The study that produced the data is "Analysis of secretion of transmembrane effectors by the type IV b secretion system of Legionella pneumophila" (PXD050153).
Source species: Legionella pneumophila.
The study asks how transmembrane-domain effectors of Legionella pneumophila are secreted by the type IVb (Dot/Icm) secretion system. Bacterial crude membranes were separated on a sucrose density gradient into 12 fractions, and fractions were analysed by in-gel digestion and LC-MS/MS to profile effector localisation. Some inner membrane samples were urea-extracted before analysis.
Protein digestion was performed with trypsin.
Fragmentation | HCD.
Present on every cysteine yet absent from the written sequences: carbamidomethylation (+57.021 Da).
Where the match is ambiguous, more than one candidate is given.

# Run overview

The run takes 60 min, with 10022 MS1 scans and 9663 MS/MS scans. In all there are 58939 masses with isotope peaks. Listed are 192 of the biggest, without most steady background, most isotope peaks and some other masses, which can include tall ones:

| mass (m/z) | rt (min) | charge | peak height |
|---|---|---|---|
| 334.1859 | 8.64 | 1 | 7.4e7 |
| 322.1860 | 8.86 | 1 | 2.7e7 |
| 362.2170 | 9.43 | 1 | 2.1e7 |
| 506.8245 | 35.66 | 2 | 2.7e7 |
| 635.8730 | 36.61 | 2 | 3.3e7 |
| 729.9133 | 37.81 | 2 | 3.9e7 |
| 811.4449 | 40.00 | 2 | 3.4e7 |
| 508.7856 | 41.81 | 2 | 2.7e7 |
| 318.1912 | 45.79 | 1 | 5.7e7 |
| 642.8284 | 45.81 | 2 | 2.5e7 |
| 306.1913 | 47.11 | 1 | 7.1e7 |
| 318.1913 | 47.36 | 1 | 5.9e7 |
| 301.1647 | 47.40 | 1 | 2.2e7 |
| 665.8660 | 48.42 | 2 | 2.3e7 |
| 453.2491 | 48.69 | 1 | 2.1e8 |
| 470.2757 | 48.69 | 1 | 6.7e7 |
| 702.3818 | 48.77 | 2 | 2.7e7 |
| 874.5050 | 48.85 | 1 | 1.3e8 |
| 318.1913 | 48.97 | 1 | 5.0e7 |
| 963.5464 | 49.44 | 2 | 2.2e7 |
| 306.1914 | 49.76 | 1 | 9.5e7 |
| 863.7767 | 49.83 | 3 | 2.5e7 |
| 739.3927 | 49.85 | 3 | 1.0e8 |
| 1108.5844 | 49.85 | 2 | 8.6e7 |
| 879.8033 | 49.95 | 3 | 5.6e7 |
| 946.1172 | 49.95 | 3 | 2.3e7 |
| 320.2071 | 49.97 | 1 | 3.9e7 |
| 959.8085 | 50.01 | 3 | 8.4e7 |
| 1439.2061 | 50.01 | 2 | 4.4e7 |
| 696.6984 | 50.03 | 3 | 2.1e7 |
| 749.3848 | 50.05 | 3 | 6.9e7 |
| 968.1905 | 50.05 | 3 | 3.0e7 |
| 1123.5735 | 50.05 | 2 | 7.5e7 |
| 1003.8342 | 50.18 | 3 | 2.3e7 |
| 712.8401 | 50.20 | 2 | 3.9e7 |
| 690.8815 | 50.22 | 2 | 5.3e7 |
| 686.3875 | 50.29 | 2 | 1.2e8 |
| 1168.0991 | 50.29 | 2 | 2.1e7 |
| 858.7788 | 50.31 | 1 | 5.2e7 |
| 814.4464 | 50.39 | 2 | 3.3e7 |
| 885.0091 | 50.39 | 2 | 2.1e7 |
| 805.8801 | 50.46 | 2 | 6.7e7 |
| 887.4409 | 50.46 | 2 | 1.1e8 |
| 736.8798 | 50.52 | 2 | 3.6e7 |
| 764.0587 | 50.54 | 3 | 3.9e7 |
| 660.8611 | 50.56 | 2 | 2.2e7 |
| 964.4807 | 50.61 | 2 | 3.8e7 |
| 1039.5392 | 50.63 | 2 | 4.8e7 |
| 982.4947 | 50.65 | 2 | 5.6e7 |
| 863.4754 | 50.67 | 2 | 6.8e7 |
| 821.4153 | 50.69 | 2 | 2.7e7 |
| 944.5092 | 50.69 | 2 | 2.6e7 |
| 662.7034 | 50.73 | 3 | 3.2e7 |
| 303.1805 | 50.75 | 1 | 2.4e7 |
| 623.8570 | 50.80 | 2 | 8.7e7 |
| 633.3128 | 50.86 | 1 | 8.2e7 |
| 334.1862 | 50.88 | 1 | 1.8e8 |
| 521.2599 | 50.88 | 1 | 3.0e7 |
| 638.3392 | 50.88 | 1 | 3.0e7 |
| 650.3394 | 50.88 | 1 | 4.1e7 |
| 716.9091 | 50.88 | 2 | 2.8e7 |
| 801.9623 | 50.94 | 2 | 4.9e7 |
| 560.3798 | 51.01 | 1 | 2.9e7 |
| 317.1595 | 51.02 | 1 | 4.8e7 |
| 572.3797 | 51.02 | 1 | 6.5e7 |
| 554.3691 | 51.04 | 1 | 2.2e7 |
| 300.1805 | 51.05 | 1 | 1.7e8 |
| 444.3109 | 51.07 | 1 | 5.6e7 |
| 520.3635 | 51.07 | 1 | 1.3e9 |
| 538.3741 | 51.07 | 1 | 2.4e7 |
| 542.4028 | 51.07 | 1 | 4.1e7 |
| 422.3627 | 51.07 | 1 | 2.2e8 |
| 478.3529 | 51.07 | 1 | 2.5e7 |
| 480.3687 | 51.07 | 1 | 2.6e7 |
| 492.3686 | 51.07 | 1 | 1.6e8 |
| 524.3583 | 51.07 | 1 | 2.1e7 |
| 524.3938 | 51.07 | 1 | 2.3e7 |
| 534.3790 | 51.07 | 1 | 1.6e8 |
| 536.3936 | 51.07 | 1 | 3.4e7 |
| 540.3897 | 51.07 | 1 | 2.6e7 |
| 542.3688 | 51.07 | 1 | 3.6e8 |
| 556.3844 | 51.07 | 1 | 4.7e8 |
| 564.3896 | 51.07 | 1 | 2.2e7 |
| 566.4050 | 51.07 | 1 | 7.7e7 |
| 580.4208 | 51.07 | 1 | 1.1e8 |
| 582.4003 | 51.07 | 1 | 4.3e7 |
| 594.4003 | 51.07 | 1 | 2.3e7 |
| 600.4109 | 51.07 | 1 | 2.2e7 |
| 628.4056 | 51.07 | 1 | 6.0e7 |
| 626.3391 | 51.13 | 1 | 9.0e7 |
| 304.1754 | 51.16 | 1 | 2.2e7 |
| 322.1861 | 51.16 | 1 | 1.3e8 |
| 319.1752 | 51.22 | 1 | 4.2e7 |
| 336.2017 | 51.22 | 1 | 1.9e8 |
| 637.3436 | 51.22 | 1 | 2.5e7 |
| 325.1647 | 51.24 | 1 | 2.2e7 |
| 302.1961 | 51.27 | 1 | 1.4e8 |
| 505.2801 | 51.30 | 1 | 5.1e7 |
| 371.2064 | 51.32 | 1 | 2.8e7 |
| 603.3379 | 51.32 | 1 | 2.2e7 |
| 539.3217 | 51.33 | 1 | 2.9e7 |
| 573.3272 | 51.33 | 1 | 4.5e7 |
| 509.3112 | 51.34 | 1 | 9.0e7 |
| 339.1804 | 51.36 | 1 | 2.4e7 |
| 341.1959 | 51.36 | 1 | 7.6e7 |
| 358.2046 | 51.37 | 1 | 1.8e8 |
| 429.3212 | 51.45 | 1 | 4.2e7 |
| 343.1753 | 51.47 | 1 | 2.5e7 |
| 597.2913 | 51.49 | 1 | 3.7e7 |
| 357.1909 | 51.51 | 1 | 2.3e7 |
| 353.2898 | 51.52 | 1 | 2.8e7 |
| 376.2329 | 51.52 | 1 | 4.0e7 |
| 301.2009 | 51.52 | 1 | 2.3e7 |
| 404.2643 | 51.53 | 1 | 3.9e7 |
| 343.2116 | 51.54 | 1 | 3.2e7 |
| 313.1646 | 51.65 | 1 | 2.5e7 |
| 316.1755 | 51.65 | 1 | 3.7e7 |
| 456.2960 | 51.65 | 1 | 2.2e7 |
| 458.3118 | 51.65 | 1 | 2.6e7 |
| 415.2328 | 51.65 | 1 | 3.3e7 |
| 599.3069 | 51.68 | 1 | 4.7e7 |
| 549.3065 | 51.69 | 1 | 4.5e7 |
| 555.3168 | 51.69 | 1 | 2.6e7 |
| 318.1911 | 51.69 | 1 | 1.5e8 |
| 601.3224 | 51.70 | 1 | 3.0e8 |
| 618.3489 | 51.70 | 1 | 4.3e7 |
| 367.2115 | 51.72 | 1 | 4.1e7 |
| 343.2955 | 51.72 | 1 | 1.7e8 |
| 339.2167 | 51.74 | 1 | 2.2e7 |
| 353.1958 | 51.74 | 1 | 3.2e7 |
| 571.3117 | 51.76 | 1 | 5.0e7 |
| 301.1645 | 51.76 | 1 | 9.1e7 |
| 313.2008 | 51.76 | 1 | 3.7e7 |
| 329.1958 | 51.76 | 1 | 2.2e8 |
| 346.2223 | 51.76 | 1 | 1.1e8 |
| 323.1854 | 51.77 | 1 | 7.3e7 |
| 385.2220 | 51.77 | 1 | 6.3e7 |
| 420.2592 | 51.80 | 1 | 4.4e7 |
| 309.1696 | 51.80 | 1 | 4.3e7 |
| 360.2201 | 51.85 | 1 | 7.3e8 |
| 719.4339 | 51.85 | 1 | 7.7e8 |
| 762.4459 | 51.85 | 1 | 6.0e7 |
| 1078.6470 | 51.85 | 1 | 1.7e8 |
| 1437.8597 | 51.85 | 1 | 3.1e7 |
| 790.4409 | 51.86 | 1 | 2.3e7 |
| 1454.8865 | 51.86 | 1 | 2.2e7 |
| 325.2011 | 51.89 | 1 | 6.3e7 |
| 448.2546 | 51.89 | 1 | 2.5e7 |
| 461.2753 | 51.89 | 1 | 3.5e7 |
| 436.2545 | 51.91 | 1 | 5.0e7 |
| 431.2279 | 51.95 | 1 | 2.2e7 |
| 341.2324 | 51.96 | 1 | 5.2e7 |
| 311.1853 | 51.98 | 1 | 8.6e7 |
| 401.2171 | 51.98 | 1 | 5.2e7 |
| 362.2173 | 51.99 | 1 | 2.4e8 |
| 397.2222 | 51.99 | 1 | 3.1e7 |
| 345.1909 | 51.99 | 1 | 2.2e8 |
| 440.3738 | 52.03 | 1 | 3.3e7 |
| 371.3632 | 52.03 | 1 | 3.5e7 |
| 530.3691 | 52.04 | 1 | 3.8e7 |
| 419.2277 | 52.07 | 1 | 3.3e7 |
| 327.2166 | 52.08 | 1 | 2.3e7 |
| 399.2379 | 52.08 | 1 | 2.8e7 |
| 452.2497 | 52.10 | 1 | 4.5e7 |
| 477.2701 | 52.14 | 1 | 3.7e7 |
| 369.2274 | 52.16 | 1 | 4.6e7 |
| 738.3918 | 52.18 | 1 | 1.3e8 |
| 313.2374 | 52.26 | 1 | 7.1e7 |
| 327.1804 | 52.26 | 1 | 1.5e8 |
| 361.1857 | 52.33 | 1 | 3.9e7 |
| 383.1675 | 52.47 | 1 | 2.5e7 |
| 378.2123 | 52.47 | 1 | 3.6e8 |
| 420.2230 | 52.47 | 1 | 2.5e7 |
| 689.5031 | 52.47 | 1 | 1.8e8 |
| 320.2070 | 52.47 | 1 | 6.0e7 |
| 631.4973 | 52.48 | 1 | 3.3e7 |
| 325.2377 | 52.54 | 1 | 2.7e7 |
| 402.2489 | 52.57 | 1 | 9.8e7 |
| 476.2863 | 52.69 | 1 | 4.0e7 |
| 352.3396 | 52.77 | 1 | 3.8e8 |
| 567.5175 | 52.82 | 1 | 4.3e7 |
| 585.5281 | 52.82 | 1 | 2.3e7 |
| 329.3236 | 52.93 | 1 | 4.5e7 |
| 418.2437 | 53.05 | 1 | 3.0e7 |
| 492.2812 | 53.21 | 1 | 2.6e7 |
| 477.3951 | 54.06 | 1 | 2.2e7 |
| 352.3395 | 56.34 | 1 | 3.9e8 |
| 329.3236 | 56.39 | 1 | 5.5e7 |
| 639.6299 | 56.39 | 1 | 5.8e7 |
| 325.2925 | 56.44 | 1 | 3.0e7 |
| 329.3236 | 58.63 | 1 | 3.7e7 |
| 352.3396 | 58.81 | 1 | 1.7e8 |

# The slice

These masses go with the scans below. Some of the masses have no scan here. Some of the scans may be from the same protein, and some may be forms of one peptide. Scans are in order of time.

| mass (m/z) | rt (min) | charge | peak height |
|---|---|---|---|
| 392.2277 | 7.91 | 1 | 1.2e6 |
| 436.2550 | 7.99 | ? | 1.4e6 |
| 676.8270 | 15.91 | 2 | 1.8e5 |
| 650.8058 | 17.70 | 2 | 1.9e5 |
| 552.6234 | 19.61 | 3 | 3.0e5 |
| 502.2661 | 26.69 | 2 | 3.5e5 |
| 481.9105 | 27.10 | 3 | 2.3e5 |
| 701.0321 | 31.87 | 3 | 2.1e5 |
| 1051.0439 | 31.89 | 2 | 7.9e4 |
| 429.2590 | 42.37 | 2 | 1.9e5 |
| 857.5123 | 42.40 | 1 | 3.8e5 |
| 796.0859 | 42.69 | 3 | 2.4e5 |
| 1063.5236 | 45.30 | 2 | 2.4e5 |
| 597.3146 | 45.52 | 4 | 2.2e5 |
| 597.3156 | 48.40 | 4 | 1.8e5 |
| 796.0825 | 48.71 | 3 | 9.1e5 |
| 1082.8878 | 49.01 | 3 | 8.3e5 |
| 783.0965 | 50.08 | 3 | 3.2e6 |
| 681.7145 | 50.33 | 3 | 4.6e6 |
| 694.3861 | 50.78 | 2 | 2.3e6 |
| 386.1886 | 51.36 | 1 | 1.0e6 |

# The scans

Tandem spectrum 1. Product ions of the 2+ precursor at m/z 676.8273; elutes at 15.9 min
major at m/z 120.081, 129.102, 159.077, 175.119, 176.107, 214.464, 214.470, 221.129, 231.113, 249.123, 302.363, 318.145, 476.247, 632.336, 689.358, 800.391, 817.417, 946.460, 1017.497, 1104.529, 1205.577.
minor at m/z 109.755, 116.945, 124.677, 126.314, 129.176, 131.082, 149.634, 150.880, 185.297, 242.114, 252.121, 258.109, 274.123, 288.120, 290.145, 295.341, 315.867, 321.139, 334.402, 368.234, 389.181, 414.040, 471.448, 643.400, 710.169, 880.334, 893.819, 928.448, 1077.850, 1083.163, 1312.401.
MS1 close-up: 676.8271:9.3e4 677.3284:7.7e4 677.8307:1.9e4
Best hit: FTSAEQGGVSVDR
Assignment confidence: 0.99
Fragment matches: 120.08 imm. F; 131.08 SA-CO internal; 159.08 SA internal; 175.12 y1; 221.13 a2; 231.11 b2-H2O; 249.12 b2; 258.11 EQ internal; 288.12 SAE internal; 290.15 y2; 318.15 b3-H2O; 389.18 b4-H2O; 476.25 y4; 632.34 y6; 689.36 y7; 800.39 y8-NH3; 817.42 y8; 928.45 y9-H2O; 946.46 y9; 1017.50 y10; 1104.53 y11; 1205.58 y12

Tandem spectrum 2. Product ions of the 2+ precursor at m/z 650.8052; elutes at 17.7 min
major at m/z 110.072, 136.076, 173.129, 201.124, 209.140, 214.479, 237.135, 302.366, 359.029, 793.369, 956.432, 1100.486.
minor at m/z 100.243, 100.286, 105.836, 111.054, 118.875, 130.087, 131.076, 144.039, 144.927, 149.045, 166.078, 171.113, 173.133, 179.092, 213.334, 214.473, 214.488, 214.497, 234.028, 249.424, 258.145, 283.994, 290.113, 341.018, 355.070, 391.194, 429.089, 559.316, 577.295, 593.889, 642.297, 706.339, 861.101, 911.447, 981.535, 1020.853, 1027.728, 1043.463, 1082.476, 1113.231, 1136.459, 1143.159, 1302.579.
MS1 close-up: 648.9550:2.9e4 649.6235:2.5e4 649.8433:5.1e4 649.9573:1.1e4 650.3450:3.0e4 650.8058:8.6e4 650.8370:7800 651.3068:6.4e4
Best hit: SIGSYSESVSER
Assignment confidence: 0.50
Could also be: SLGSYSESVSER - 0.50
These differ only by I and L, which have the same mass.
Fragment matches for the leading candidate: 136.08 imm. Y; 171.11 IG internal; 173.13 a2; 201.12 b2; 258.15 b3; 391.19 y3; 577.30 y5; 642.30 p-NH3^2+; 706.34 y6; 793.37 y7; 956.43 y8; 1043.46 y9; 1082.48 y10-H2O; 1100.49 y10

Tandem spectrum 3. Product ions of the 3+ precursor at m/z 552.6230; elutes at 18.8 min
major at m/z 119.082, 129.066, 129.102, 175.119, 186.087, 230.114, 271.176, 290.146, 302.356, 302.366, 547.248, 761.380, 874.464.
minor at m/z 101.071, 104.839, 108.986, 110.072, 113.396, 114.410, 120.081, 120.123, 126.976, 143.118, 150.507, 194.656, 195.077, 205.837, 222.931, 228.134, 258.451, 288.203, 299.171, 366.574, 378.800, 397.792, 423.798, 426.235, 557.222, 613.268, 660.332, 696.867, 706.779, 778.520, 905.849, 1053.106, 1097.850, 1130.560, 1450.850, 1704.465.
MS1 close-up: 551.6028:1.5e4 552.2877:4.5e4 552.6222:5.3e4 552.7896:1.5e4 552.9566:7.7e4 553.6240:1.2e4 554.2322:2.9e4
Best hit: AGGIVQHTM[Oxidation]TQVEIR
Assignment confidence: 0.90
Fragment matches: 101.07 a2; 110.07 imm. H; 129.07 b2; 175.12 y1; 186.09 b3; 271.18 y2-NH3; 288.20 y2; 299.17 b4; 1130.56 y9

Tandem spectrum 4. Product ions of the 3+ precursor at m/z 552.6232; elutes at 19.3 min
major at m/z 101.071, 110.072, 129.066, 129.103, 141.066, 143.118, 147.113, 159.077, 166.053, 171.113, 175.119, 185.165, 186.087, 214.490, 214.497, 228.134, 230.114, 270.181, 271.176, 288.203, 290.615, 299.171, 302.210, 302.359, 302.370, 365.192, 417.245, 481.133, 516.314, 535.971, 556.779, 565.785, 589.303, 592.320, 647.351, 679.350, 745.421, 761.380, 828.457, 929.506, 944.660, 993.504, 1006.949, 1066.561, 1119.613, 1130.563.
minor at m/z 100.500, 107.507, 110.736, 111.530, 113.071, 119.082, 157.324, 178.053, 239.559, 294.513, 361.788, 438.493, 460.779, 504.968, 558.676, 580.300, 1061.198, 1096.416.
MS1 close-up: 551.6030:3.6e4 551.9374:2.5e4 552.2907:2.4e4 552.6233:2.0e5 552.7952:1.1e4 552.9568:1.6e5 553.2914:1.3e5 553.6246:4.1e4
The same precursor as scan 3. Shared peaks include that scan's b2, b3, b4, y1, y2 and y9.
Best hit: AGGIVQHTM[Oxidation]TQVEIR
Assignment confidence: 0.99
Fragment matches: 101.07 a2; 110.07 imm. H; 129.07 b2; 143.12 GI-CO internal; 171.11 GI internal; 175.12 y1; 186.09 b3; 228.13 VQ internal; 230.11 TQ internal; 270.18 GIV internal; 271.18 y2-NH3; 288.20 y2; 299.17 b4; 365.19 VQH internal; 417.25 y3; 516.31 y4; 556.78 y9-H2O^2+; 565.79 y9^2+; 647.35 y11-CH4SO^2+; 679.35 y11^2+; 745.42 y6; 828.46 y7-CH4SO; 929.51 y8-CH4SO; 993.50 y8; 1066.56 y9-CH4SO; 1130.56 y9

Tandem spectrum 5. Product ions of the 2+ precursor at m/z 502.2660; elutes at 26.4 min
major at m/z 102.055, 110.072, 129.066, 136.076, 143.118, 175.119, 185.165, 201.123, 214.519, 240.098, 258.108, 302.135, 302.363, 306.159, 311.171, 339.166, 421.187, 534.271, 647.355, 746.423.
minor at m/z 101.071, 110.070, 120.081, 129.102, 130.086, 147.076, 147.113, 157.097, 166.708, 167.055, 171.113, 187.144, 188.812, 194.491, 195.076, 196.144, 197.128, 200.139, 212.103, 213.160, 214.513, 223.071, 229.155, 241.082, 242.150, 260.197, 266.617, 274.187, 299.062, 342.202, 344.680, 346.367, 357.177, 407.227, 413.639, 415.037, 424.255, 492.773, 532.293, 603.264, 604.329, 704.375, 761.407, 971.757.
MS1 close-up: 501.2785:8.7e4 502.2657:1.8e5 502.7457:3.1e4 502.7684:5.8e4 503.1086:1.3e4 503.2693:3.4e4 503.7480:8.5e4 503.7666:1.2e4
Best hit: EQVIIDMR
Assignment confidence: 0.99
Fragment matches: 101.07 imm. Q; 102.06 a1; 175.12 y1; 185.17 VI-CO internal; 213.16 VI internal; 240.10 b2-H2O; 241.08 b2-NH3; 258.11 b2; 306.16 y2; 339.17 b3-H2O; 342.20 IID internal; 357.18 b3; 421.19 y3; 534.27 y4; 647.36 y5; 746.42 y6

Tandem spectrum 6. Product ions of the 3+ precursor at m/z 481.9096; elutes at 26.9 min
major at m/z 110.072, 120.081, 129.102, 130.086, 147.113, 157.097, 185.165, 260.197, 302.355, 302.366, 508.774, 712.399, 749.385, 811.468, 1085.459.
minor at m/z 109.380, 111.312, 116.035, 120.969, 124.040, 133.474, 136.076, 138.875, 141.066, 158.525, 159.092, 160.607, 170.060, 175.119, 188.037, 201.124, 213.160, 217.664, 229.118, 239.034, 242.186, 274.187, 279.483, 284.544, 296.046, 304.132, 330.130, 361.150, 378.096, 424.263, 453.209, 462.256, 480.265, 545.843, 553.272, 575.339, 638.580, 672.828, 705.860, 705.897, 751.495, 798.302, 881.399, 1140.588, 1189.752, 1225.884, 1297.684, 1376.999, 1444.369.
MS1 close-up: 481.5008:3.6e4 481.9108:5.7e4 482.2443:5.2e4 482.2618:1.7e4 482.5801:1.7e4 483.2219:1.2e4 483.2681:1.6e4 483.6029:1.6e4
Best hit: VGM[Oxidation]DDVVHLSDLK
Assignment confidence: 0.99
Fragment matches: 110.07 imm. H; 129.10 a2; 130.09 y1-NH3; 147.11 y1; 157.10 b2; 242.19 y2-H2O; 260.20 y2; 304.13 b3; 330.13 DDV internal; 378.10 M[Oxidation]DD internal; 453.21 HLSD internal; 462.26 y4; 575.34 y5; 672.83 y12^2+; 712.40 y6; 811.47 y7; 1140.59 y10

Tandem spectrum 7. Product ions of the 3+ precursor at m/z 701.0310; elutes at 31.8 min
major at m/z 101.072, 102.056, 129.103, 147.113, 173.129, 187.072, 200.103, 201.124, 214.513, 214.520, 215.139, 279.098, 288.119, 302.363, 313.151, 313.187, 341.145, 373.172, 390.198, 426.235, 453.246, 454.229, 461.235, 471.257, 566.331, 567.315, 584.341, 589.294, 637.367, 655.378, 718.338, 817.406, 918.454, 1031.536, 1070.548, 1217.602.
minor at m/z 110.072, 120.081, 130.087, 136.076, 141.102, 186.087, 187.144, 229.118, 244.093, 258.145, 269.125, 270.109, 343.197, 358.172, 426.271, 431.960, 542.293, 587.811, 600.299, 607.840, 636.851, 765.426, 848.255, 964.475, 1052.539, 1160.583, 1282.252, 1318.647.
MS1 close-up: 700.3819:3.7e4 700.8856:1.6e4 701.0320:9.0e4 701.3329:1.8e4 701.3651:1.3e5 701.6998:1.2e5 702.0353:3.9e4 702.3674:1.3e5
Best hit: QGTAILAQTGELTVEQANEK
Assignment confidence: 0.99
Fragment matches: 101.07 a1; 102.06 imm. E; 129.10 y1-H2O; 130.09 y1-NH3; 147.11 y1; 173.13 TV-CO internal; 186.09 b2; 187.07 GE internal; 187.14 LT-CO internal; 200.10 AQ internal; 201.12 TV internal; 215.14 LT internal; 229.12 VE internal; 244.09 NE internal; 258.15 y2-H2O; 269.13 b3-H2O; 270.11 b3-NH3; 288.12 TGE internal; 313.19 LAQ internal; 341.15 b4-NH3; 343.20 GTAI internal; 358.17 b4; 373.17 y3-NH3; 390.20 y3; 426.27 ILAQ internal; 453.25 b5-H2O; 454.23 b5-NH3; 461.24 y4; 471.26 b5; 566.33 b6-H2O; 567.32 b6-NH3; 584.34 b6; 589.29 y5; 600.30 y11-H2O^2+; 637.37 b7-H2O; 655.38 b7; 718.34 y6; 765.43 b8-H2O; 817.41 y7; 918.45 y8; 1031.54 y9; 1052.54 b11-H2O; 1070.55 b11; 1160.58 y10; 1217.60 y11; 1318.65 y12

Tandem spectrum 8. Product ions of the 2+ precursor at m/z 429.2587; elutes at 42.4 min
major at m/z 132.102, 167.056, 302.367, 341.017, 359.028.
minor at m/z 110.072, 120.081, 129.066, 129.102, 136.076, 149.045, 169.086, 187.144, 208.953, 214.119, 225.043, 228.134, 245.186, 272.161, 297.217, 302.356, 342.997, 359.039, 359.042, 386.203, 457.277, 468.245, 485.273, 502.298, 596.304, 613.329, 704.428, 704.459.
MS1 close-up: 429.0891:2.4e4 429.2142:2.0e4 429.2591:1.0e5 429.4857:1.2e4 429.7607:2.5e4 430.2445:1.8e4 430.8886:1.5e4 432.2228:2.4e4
Best hit: TGINVQLL
Assignment confidence: 0.99
Fragment matches: 132.10 y1; 245.19 y2; 272.16 b3; 386.20 b4; 457.28 a5; 468.25 b5-NH3; 485.27 b5; 596.30 b6-NH3; 613.33 b6

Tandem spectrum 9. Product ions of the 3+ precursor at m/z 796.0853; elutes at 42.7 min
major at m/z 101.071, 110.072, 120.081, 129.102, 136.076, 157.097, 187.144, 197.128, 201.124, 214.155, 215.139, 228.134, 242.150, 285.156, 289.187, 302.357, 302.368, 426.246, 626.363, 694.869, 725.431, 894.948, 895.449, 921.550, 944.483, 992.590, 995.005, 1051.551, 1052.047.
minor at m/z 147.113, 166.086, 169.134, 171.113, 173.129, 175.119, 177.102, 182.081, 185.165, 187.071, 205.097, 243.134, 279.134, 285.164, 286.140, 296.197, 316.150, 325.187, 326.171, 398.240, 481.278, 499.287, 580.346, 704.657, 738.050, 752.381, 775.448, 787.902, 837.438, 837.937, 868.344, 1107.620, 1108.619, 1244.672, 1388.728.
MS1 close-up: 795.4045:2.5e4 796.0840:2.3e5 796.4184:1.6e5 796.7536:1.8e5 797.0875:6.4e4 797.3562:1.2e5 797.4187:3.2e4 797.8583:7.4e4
Best hit: GVQLTVDVADGSHDAPVVSIHAAK
Assignment confidence: 0.99
Fragment matches: 101.07 imm. Q; 110.07 imm. H; 129.10 a2; 147.11 y1; 157.10 b2; 169.13 PV-CO internal; 171.11 VA internal; 187.07 AD internal; 187.14 LT-CO internal; 197.13 PV internal; 201.12 y2-NH3; 214.16 QL-CO internal; 215.14 LT internal; 228.13 VQ internal; 242.15 QL internal; 285.16 b3; 286.14 DVA internal; 289.19 y3; 296.20 PVV internal; 316.15 TVD internal; 398.24 b4; 426.25 y4; 481.28 b5-H2O; 499.29 b5; 580.35 b6-H2O; 626.36 y6; 694.87 y14^2+; 725.43 y7; 752.38 y15^2+; 787.90 y16^2+; 837.44 y17^2+; 837.94 y17^2+ M+1; 894.95 y18^2+; 895.45 y18^2+ M+1; 921.55 y9; 944.48 y19^2+; 992.59 y10; 995.01 y20^2+; 1051.55 y21^2+; 1052.05 y21^2+ M+1; 1107.62 y11; 1244.67 y12; 1388.73 y14

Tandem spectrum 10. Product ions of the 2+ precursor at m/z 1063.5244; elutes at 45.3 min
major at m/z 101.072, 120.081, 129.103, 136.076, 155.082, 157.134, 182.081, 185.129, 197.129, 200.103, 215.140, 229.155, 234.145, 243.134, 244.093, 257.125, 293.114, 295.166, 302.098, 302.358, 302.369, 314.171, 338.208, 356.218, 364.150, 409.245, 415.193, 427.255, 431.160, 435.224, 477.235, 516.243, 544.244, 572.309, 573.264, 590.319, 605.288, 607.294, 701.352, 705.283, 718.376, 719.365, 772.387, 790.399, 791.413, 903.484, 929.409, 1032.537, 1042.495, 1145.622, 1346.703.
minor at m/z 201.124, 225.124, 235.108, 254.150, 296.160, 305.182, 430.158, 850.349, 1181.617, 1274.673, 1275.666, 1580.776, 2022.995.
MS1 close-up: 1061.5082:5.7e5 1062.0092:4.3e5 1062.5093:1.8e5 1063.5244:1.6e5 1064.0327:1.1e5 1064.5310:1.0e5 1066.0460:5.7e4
Best hit: ELLAYEALNNQGTSGAQALY
Assignment confidence: 0.90
Fragment matches: 101.07 imm. Q; 136.08 imm. Y; 182.08 y1; 215.14 a2; 225.12 b2-H2O; 243.13 b2; 257.13 GAQ internal; 295.17 y2; 296.16 EAL-H2O internal; 314.17 EAL internal; 338.21 b3-H2O; 356.22 b3; 364.15 AYE internal; 409.25 b4-H2O; 427.26 b4; 477.24 y4-NH3; 572.31 b5-H2O; 590.32 b5; 605.29 y6-NH3; 701.35 b6-H2O; 719.37 b6; 772.39 b7-H2O; 790.40 b7; 903.48 b8

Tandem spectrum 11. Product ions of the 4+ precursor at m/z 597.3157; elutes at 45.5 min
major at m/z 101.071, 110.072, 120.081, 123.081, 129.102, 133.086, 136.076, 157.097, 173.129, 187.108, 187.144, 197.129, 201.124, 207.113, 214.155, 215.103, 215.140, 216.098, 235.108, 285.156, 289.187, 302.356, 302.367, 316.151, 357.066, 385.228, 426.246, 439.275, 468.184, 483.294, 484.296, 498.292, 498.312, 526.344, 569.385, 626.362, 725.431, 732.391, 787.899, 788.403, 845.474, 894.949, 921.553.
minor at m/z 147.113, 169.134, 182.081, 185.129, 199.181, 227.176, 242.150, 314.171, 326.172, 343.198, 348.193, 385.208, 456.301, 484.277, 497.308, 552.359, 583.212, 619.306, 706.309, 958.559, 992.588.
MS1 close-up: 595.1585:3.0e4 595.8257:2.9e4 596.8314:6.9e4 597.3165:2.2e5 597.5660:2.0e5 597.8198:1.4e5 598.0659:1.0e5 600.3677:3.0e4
The same neutral mass as scan 9, at another charge, but 3 min later. Shared peaks include scan 9's y3, y4, y6, y7, y9, y10, y16^2+ and y18^2+.
Best hit: GVQLTVDVADGSHDAPVVSIHAAK
Assignment confidence: 0.90
Fragment matches: 101.07 imm. Q; 110.07 imm. H; 129.10 a2; 147.11 y1; 157.10 b2; 201.12 y2-NH3; 285.16 b3; 289.19 y3; 314.17 VDV internal; 316.15 TVD internal; 343.20 QLT internal; 385.21 VDVA internal; 426.25 y4; 626.36 y6; 725.43 y7; 787.90 y16^2+; 788.40 y16^2+ M+1; 894.95 y18^2+; 921.55 y9; 992.59 y10

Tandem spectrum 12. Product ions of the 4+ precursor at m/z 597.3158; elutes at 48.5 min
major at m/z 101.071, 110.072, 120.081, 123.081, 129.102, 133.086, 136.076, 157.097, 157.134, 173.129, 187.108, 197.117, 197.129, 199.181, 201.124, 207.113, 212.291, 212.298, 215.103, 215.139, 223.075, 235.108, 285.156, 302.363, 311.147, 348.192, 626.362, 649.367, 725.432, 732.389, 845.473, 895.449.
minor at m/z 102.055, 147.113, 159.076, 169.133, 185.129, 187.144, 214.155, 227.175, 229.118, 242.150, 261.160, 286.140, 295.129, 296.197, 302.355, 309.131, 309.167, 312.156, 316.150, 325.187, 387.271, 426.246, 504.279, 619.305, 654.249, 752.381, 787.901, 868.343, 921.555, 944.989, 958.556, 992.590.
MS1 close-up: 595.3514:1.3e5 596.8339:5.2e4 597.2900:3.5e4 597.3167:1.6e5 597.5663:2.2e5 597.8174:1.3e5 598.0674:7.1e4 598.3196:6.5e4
Same neutral mass as scan 9, in a different charge state, but 6 min later. Shared peaks include that scan's y1, y4, y6, y7, y9, y10, y15^2+ and y16^2+.
Best hit: GVQLTVDVADGSHDAPVVSIHAAK
Assignment confidence: 0.90
Fragment matches: 101.07 imm. Q; 110.07 imm. H; 129.10 a2; 147.11 y1; 157.10 b2; 201.12 y2-NH3; 285.16 b3; 286.14 DVA internal; 296.20 PVV internal; 316.15 TVD internal; 426.25 y4; 626.36 y6; 725.43 y7; 752.38 y15^2+; 787.90 y16^2+; 921.56 y9; 992.59 y10

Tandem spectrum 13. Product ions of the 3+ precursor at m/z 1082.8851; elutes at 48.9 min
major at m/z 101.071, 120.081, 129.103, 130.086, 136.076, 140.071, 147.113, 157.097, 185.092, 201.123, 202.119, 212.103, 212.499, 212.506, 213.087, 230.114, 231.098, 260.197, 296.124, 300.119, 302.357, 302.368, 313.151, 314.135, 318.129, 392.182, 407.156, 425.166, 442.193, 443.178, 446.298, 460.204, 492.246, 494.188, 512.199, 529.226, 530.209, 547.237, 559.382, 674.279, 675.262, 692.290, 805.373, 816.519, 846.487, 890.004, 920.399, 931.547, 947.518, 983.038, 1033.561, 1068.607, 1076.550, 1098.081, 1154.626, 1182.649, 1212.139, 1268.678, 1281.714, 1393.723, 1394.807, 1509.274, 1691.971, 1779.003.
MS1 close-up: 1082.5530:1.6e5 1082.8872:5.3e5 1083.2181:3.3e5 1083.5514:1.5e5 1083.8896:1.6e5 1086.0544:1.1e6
Best hit: QTTESYIDLETADSPTVLVNHDGSLLSVLK as its M+1 isotope
Assignment confidence: 0.99
Fragment matches: 101.07 a1; 129.10 y1-H2O; 130.09 y1-NH3; 136.08 imm. Y; 147.11 y1; 157.10 SP-CO internal; 185.09 SP internal; 201.12 TV internal; 202.12 a2; 212.10 b2-H2O; 213.09 b2-NH3; 230.11 b2; 231.10 TE internal; 260.20 y2; 300.12 DSP internal; 313.15 b3-H2O; 314.14 b3-NH3; 318.13 TES internal; 392.18 YID internal; 442.19 b4-H2O; 443.18 b4-NH3; 446.30 y4; 460.20 b4; 529.23 b5-H2O; 530.21 b5-NH3; 547.24 b5; 559.38 y5; 692.29 b6-H2O; 805.37 b7-H2O; 816.52 y8; 846.49 y16^2+; 890.00 y17^2+; 920.40 b8-H2O; 931.55 y9; 947.52 y18^2+; 983.04 y19^2+; 1033.56 y20^2+; 1068.61 y10; 1076.55 p-H2O^3+; 1098.08 y21^2+; 1154.63 y22^2+; 1182.65 y11; 1212.14 y23^2+; 1268.68 y24^2+; 1281.71 y12; 1393.72 y26^2+; 1394.81 y13; 1691.97 y16; 1779.00 y17

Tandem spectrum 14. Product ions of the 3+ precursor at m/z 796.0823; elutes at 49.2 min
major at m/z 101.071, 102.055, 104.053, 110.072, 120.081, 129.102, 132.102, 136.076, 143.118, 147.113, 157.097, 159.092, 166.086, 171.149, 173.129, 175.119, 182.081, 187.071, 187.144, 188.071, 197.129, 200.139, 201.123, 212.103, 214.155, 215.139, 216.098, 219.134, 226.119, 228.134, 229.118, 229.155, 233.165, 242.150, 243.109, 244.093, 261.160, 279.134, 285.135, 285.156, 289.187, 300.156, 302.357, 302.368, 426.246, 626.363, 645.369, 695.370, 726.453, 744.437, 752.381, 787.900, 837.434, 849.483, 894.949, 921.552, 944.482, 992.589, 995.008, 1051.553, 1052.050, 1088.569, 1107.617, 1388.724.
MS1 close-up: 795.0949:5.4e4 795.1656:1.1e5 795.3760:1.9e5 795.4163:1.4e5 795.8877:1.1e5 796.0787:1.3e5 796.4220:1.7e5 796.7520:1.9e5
The same neutral mass as scan 11, at another charge, but 4 min later. The peaks in common include scan 11's y1, y3, y4, y6, y9, y10, y16^2+ and y18^2+.
Best hit: GVQLTVDVADGSHDAPVVSIHAAK
Assignment confidence: 0.99
Fragment matches: 101.07 imm. Q; 110.07 imm. H; 129.10 a2; 147.11 y1; 157.10 b2; 200.14 y2-H2O; 201.12 y2-NH3; 244.09 ADG internal; 285.16 b3; 289.19 y3; 426.25 y4; 626.36 y6; 695.37 b7-H2O; 752.38 y15^2+; 787.90 y16^2+; 837.43 y17^2+; 894.95 y18^2+; 921.55 y9; 944.48 y19^2+; 992.59 y10; 995.01 y20^2+; 1051.55 y21^2+; 1052.05 y21^2+ M+1; 1107.62 y11; 1388.72 y14

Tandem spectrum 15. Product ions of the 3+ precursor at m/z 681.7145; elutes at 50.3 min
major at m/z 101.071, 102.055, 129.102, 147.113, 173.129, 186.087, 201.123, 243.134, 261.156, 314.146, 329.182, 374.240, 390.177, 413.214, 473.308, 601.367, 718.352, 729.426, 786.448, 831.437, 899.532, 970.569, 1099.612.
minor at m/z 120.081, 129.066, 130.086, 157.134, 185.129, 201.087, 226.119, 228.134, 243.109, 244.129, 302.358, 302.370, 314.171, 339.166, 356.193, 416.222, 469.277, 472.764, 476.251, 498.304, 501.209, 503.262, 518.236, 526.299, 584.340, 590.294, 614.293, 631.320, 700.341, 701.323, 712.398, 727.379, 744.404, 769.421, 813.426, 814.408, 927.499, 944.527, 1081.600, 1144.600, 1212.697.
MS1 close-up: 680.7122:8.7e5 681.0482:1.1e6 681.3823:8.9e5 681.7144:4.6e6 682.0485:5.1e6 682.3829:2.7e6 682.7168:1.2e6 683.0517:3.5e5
Best hit: SLQFNQLIEALGQQVINK
Assignment confidence: 0.99
Fragment matches: 101.07 imm. Q; 102.06 imm. E; 120.08 imm. F; 129.10 y1-H2O; 130.09 y1-NH3; 147.11 y1; 157.13 AL-CO internal; 173.13 a2; 185.13 AL internal; 186.09 GQ internal; 201.09 EA internal; 201.12 b2; 228.13 QV internal; 243.11 NQ internal; 243.13 IE internal; 244.13 y2-NH3; 261.16 y2; 314.15 GQQ internal; 314.17 IEA internal; 329.18 b3; 356.19 NQL internal; 374.24 y3; 390.18 QFN internal; 413.21 GQQV internal; 469.28 NQLI internal; 473.31 y4; 476.25 b4; 503.26 LQFN internal; 518.24 QFNQ internal; 584.34 y5-NH3; 590.29 b5; 601.37 y5; 700.34 b6-H2O; 701.32 b6-NH3; 712.40 y6-NH3; 718.35 b6; 729.43 y6; 769.42 y7-NH3; 786.45 y7; 813.43 b7-H2O; 814.41 b7-NH3; 831.44 b7; 899.53 y8; 927.50 b8-NH3; 944.53 b8; 970.57 y9; 1081.60 y10-H2O; 1099.61 y10; 1144.60 b10; 1212.70 y11

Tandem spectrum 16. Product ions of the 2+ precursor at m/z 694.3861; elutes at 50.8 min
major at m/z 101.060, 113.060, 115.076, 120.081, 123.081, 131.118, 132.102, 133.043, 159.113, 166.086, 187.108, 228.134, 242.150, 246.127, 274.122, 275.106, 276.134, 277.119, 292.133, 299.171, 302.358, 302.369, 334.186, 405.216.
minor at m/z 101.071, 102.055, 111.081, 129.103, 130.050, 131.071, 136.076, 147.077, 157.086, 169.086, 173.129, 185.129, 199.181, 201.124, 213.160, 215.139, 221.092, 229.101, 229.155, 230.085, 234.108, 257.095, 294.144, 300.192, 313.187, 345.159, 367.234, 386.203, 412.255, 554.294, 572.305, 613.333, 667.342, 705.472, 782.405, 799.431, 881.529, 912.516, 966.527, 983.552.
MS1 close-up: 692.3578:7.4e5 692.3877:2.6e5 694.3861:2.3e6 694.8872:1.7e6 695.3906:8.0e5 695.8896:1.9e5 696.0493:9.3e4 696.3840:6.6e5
Best hit: SVLSNALNLALCL
Assignment confidence: 0.99
Fragment matches: 132.10 y1; 133.04 imm. C(cam); 159.11 a2; 187.11 b2; 274.12 y2-H2O; 292.13 y2; 299.17 NAL internal; 300.19 b3; 345.16 ALC internal; 386.20 LSNA internal; 405.22 y3; 412.26 ALNL internal; 554.29 b6-H2O; 572.31 b6; 782.41 b8-NH3; 799.43 b8; 912.52 b9; 966.53 b10-NH3; 983.55 b10

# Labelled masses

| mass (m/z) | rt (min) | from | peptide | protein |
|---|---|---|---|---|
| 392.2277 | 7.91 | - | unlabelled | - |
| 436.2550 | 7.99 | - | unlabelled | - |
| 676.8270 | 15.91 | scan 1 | FTSAEQGGVSVDR | icmF |
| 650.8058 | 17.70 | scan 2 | SIGSYSESVSER (I or L uncertain) | Lipoprotein (Q5ZR88) |
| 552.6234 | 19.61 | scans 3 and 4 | AGGIVQHTM[Oxidation]TQVEIR | rplY |
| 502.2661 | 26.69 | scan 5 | EQVIIDMR | dotO |
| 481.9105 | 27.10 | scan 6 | VGM[Oxidation]DDVVHLSDLK | rplY |
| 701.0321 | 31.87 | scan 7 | QGTAILAQTGELTVEQANEK | Lipoprotein (Q5ZR88) |
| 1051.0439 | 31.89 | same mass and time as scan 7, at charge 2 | QGTAILAQTGELTVEQANEK | Lipoprotein (Q5ZR88) |
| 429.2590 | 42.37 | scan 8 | TGINVQLL | dotO |
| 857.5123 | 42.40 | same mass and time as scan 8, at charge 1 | TGINVQLL | dotO |
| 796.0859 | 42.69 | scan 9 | GVQLTVDVADGSHDAPVVSIHAAK | rplY |
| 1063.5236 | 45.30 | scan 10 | ELLAYEALNNQGTSGAQALY | icmF |
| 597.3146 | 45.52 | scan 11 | GVQLTVDVADGSHDAPVVSIHAAK | rplY |
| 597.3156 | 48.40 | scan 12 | GVQLTVDVADGSHDAPVVSIHAAK | rplY |
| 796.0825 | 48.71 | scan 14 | GVQLTVDVADGSHDAPVVSIHAAK | rplY |
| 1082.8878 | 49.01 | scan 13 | QTTESYIDLETADSPTVLVNHDGSLLSVLK as its M+1 isotope | dotO |
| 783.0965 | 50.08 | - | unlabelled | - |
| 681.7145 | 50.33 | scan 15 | SLQFNQLIEALGQQVINK | icmF |
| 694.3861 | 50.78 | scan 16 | SVLSNALNLALCL | dotO |
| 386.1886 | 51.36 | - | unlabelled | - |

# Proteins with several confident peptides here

- Scans 1, 10 and 15: 3 peptides of IcmF protein (icmF, O54529). These scans cover residues 191-208, 254-266 and 351-370 of its 973 residues.
- Scans 2 and 7: 2 peptides of Lipoprotein (lpg2995, Q5ZR88). These scans cover residues 82-101 and 149-160 of its 603 residues.
- Scans 3, 4, 6, 9, 11, 12 and 14: 3 peptides of Large ribosomal subunit protein bL25 (rplY, Q5ZS67). These scans cover residues 122-136, 153-165 and 169-192 of its 219 residues.
- Scans 5, 8, 13 and 16: 4 peptides of DotO (dotO, O54567). These scans cover residues 25-54, 496-508, 816-823 and 903-910 of its 1009 residues.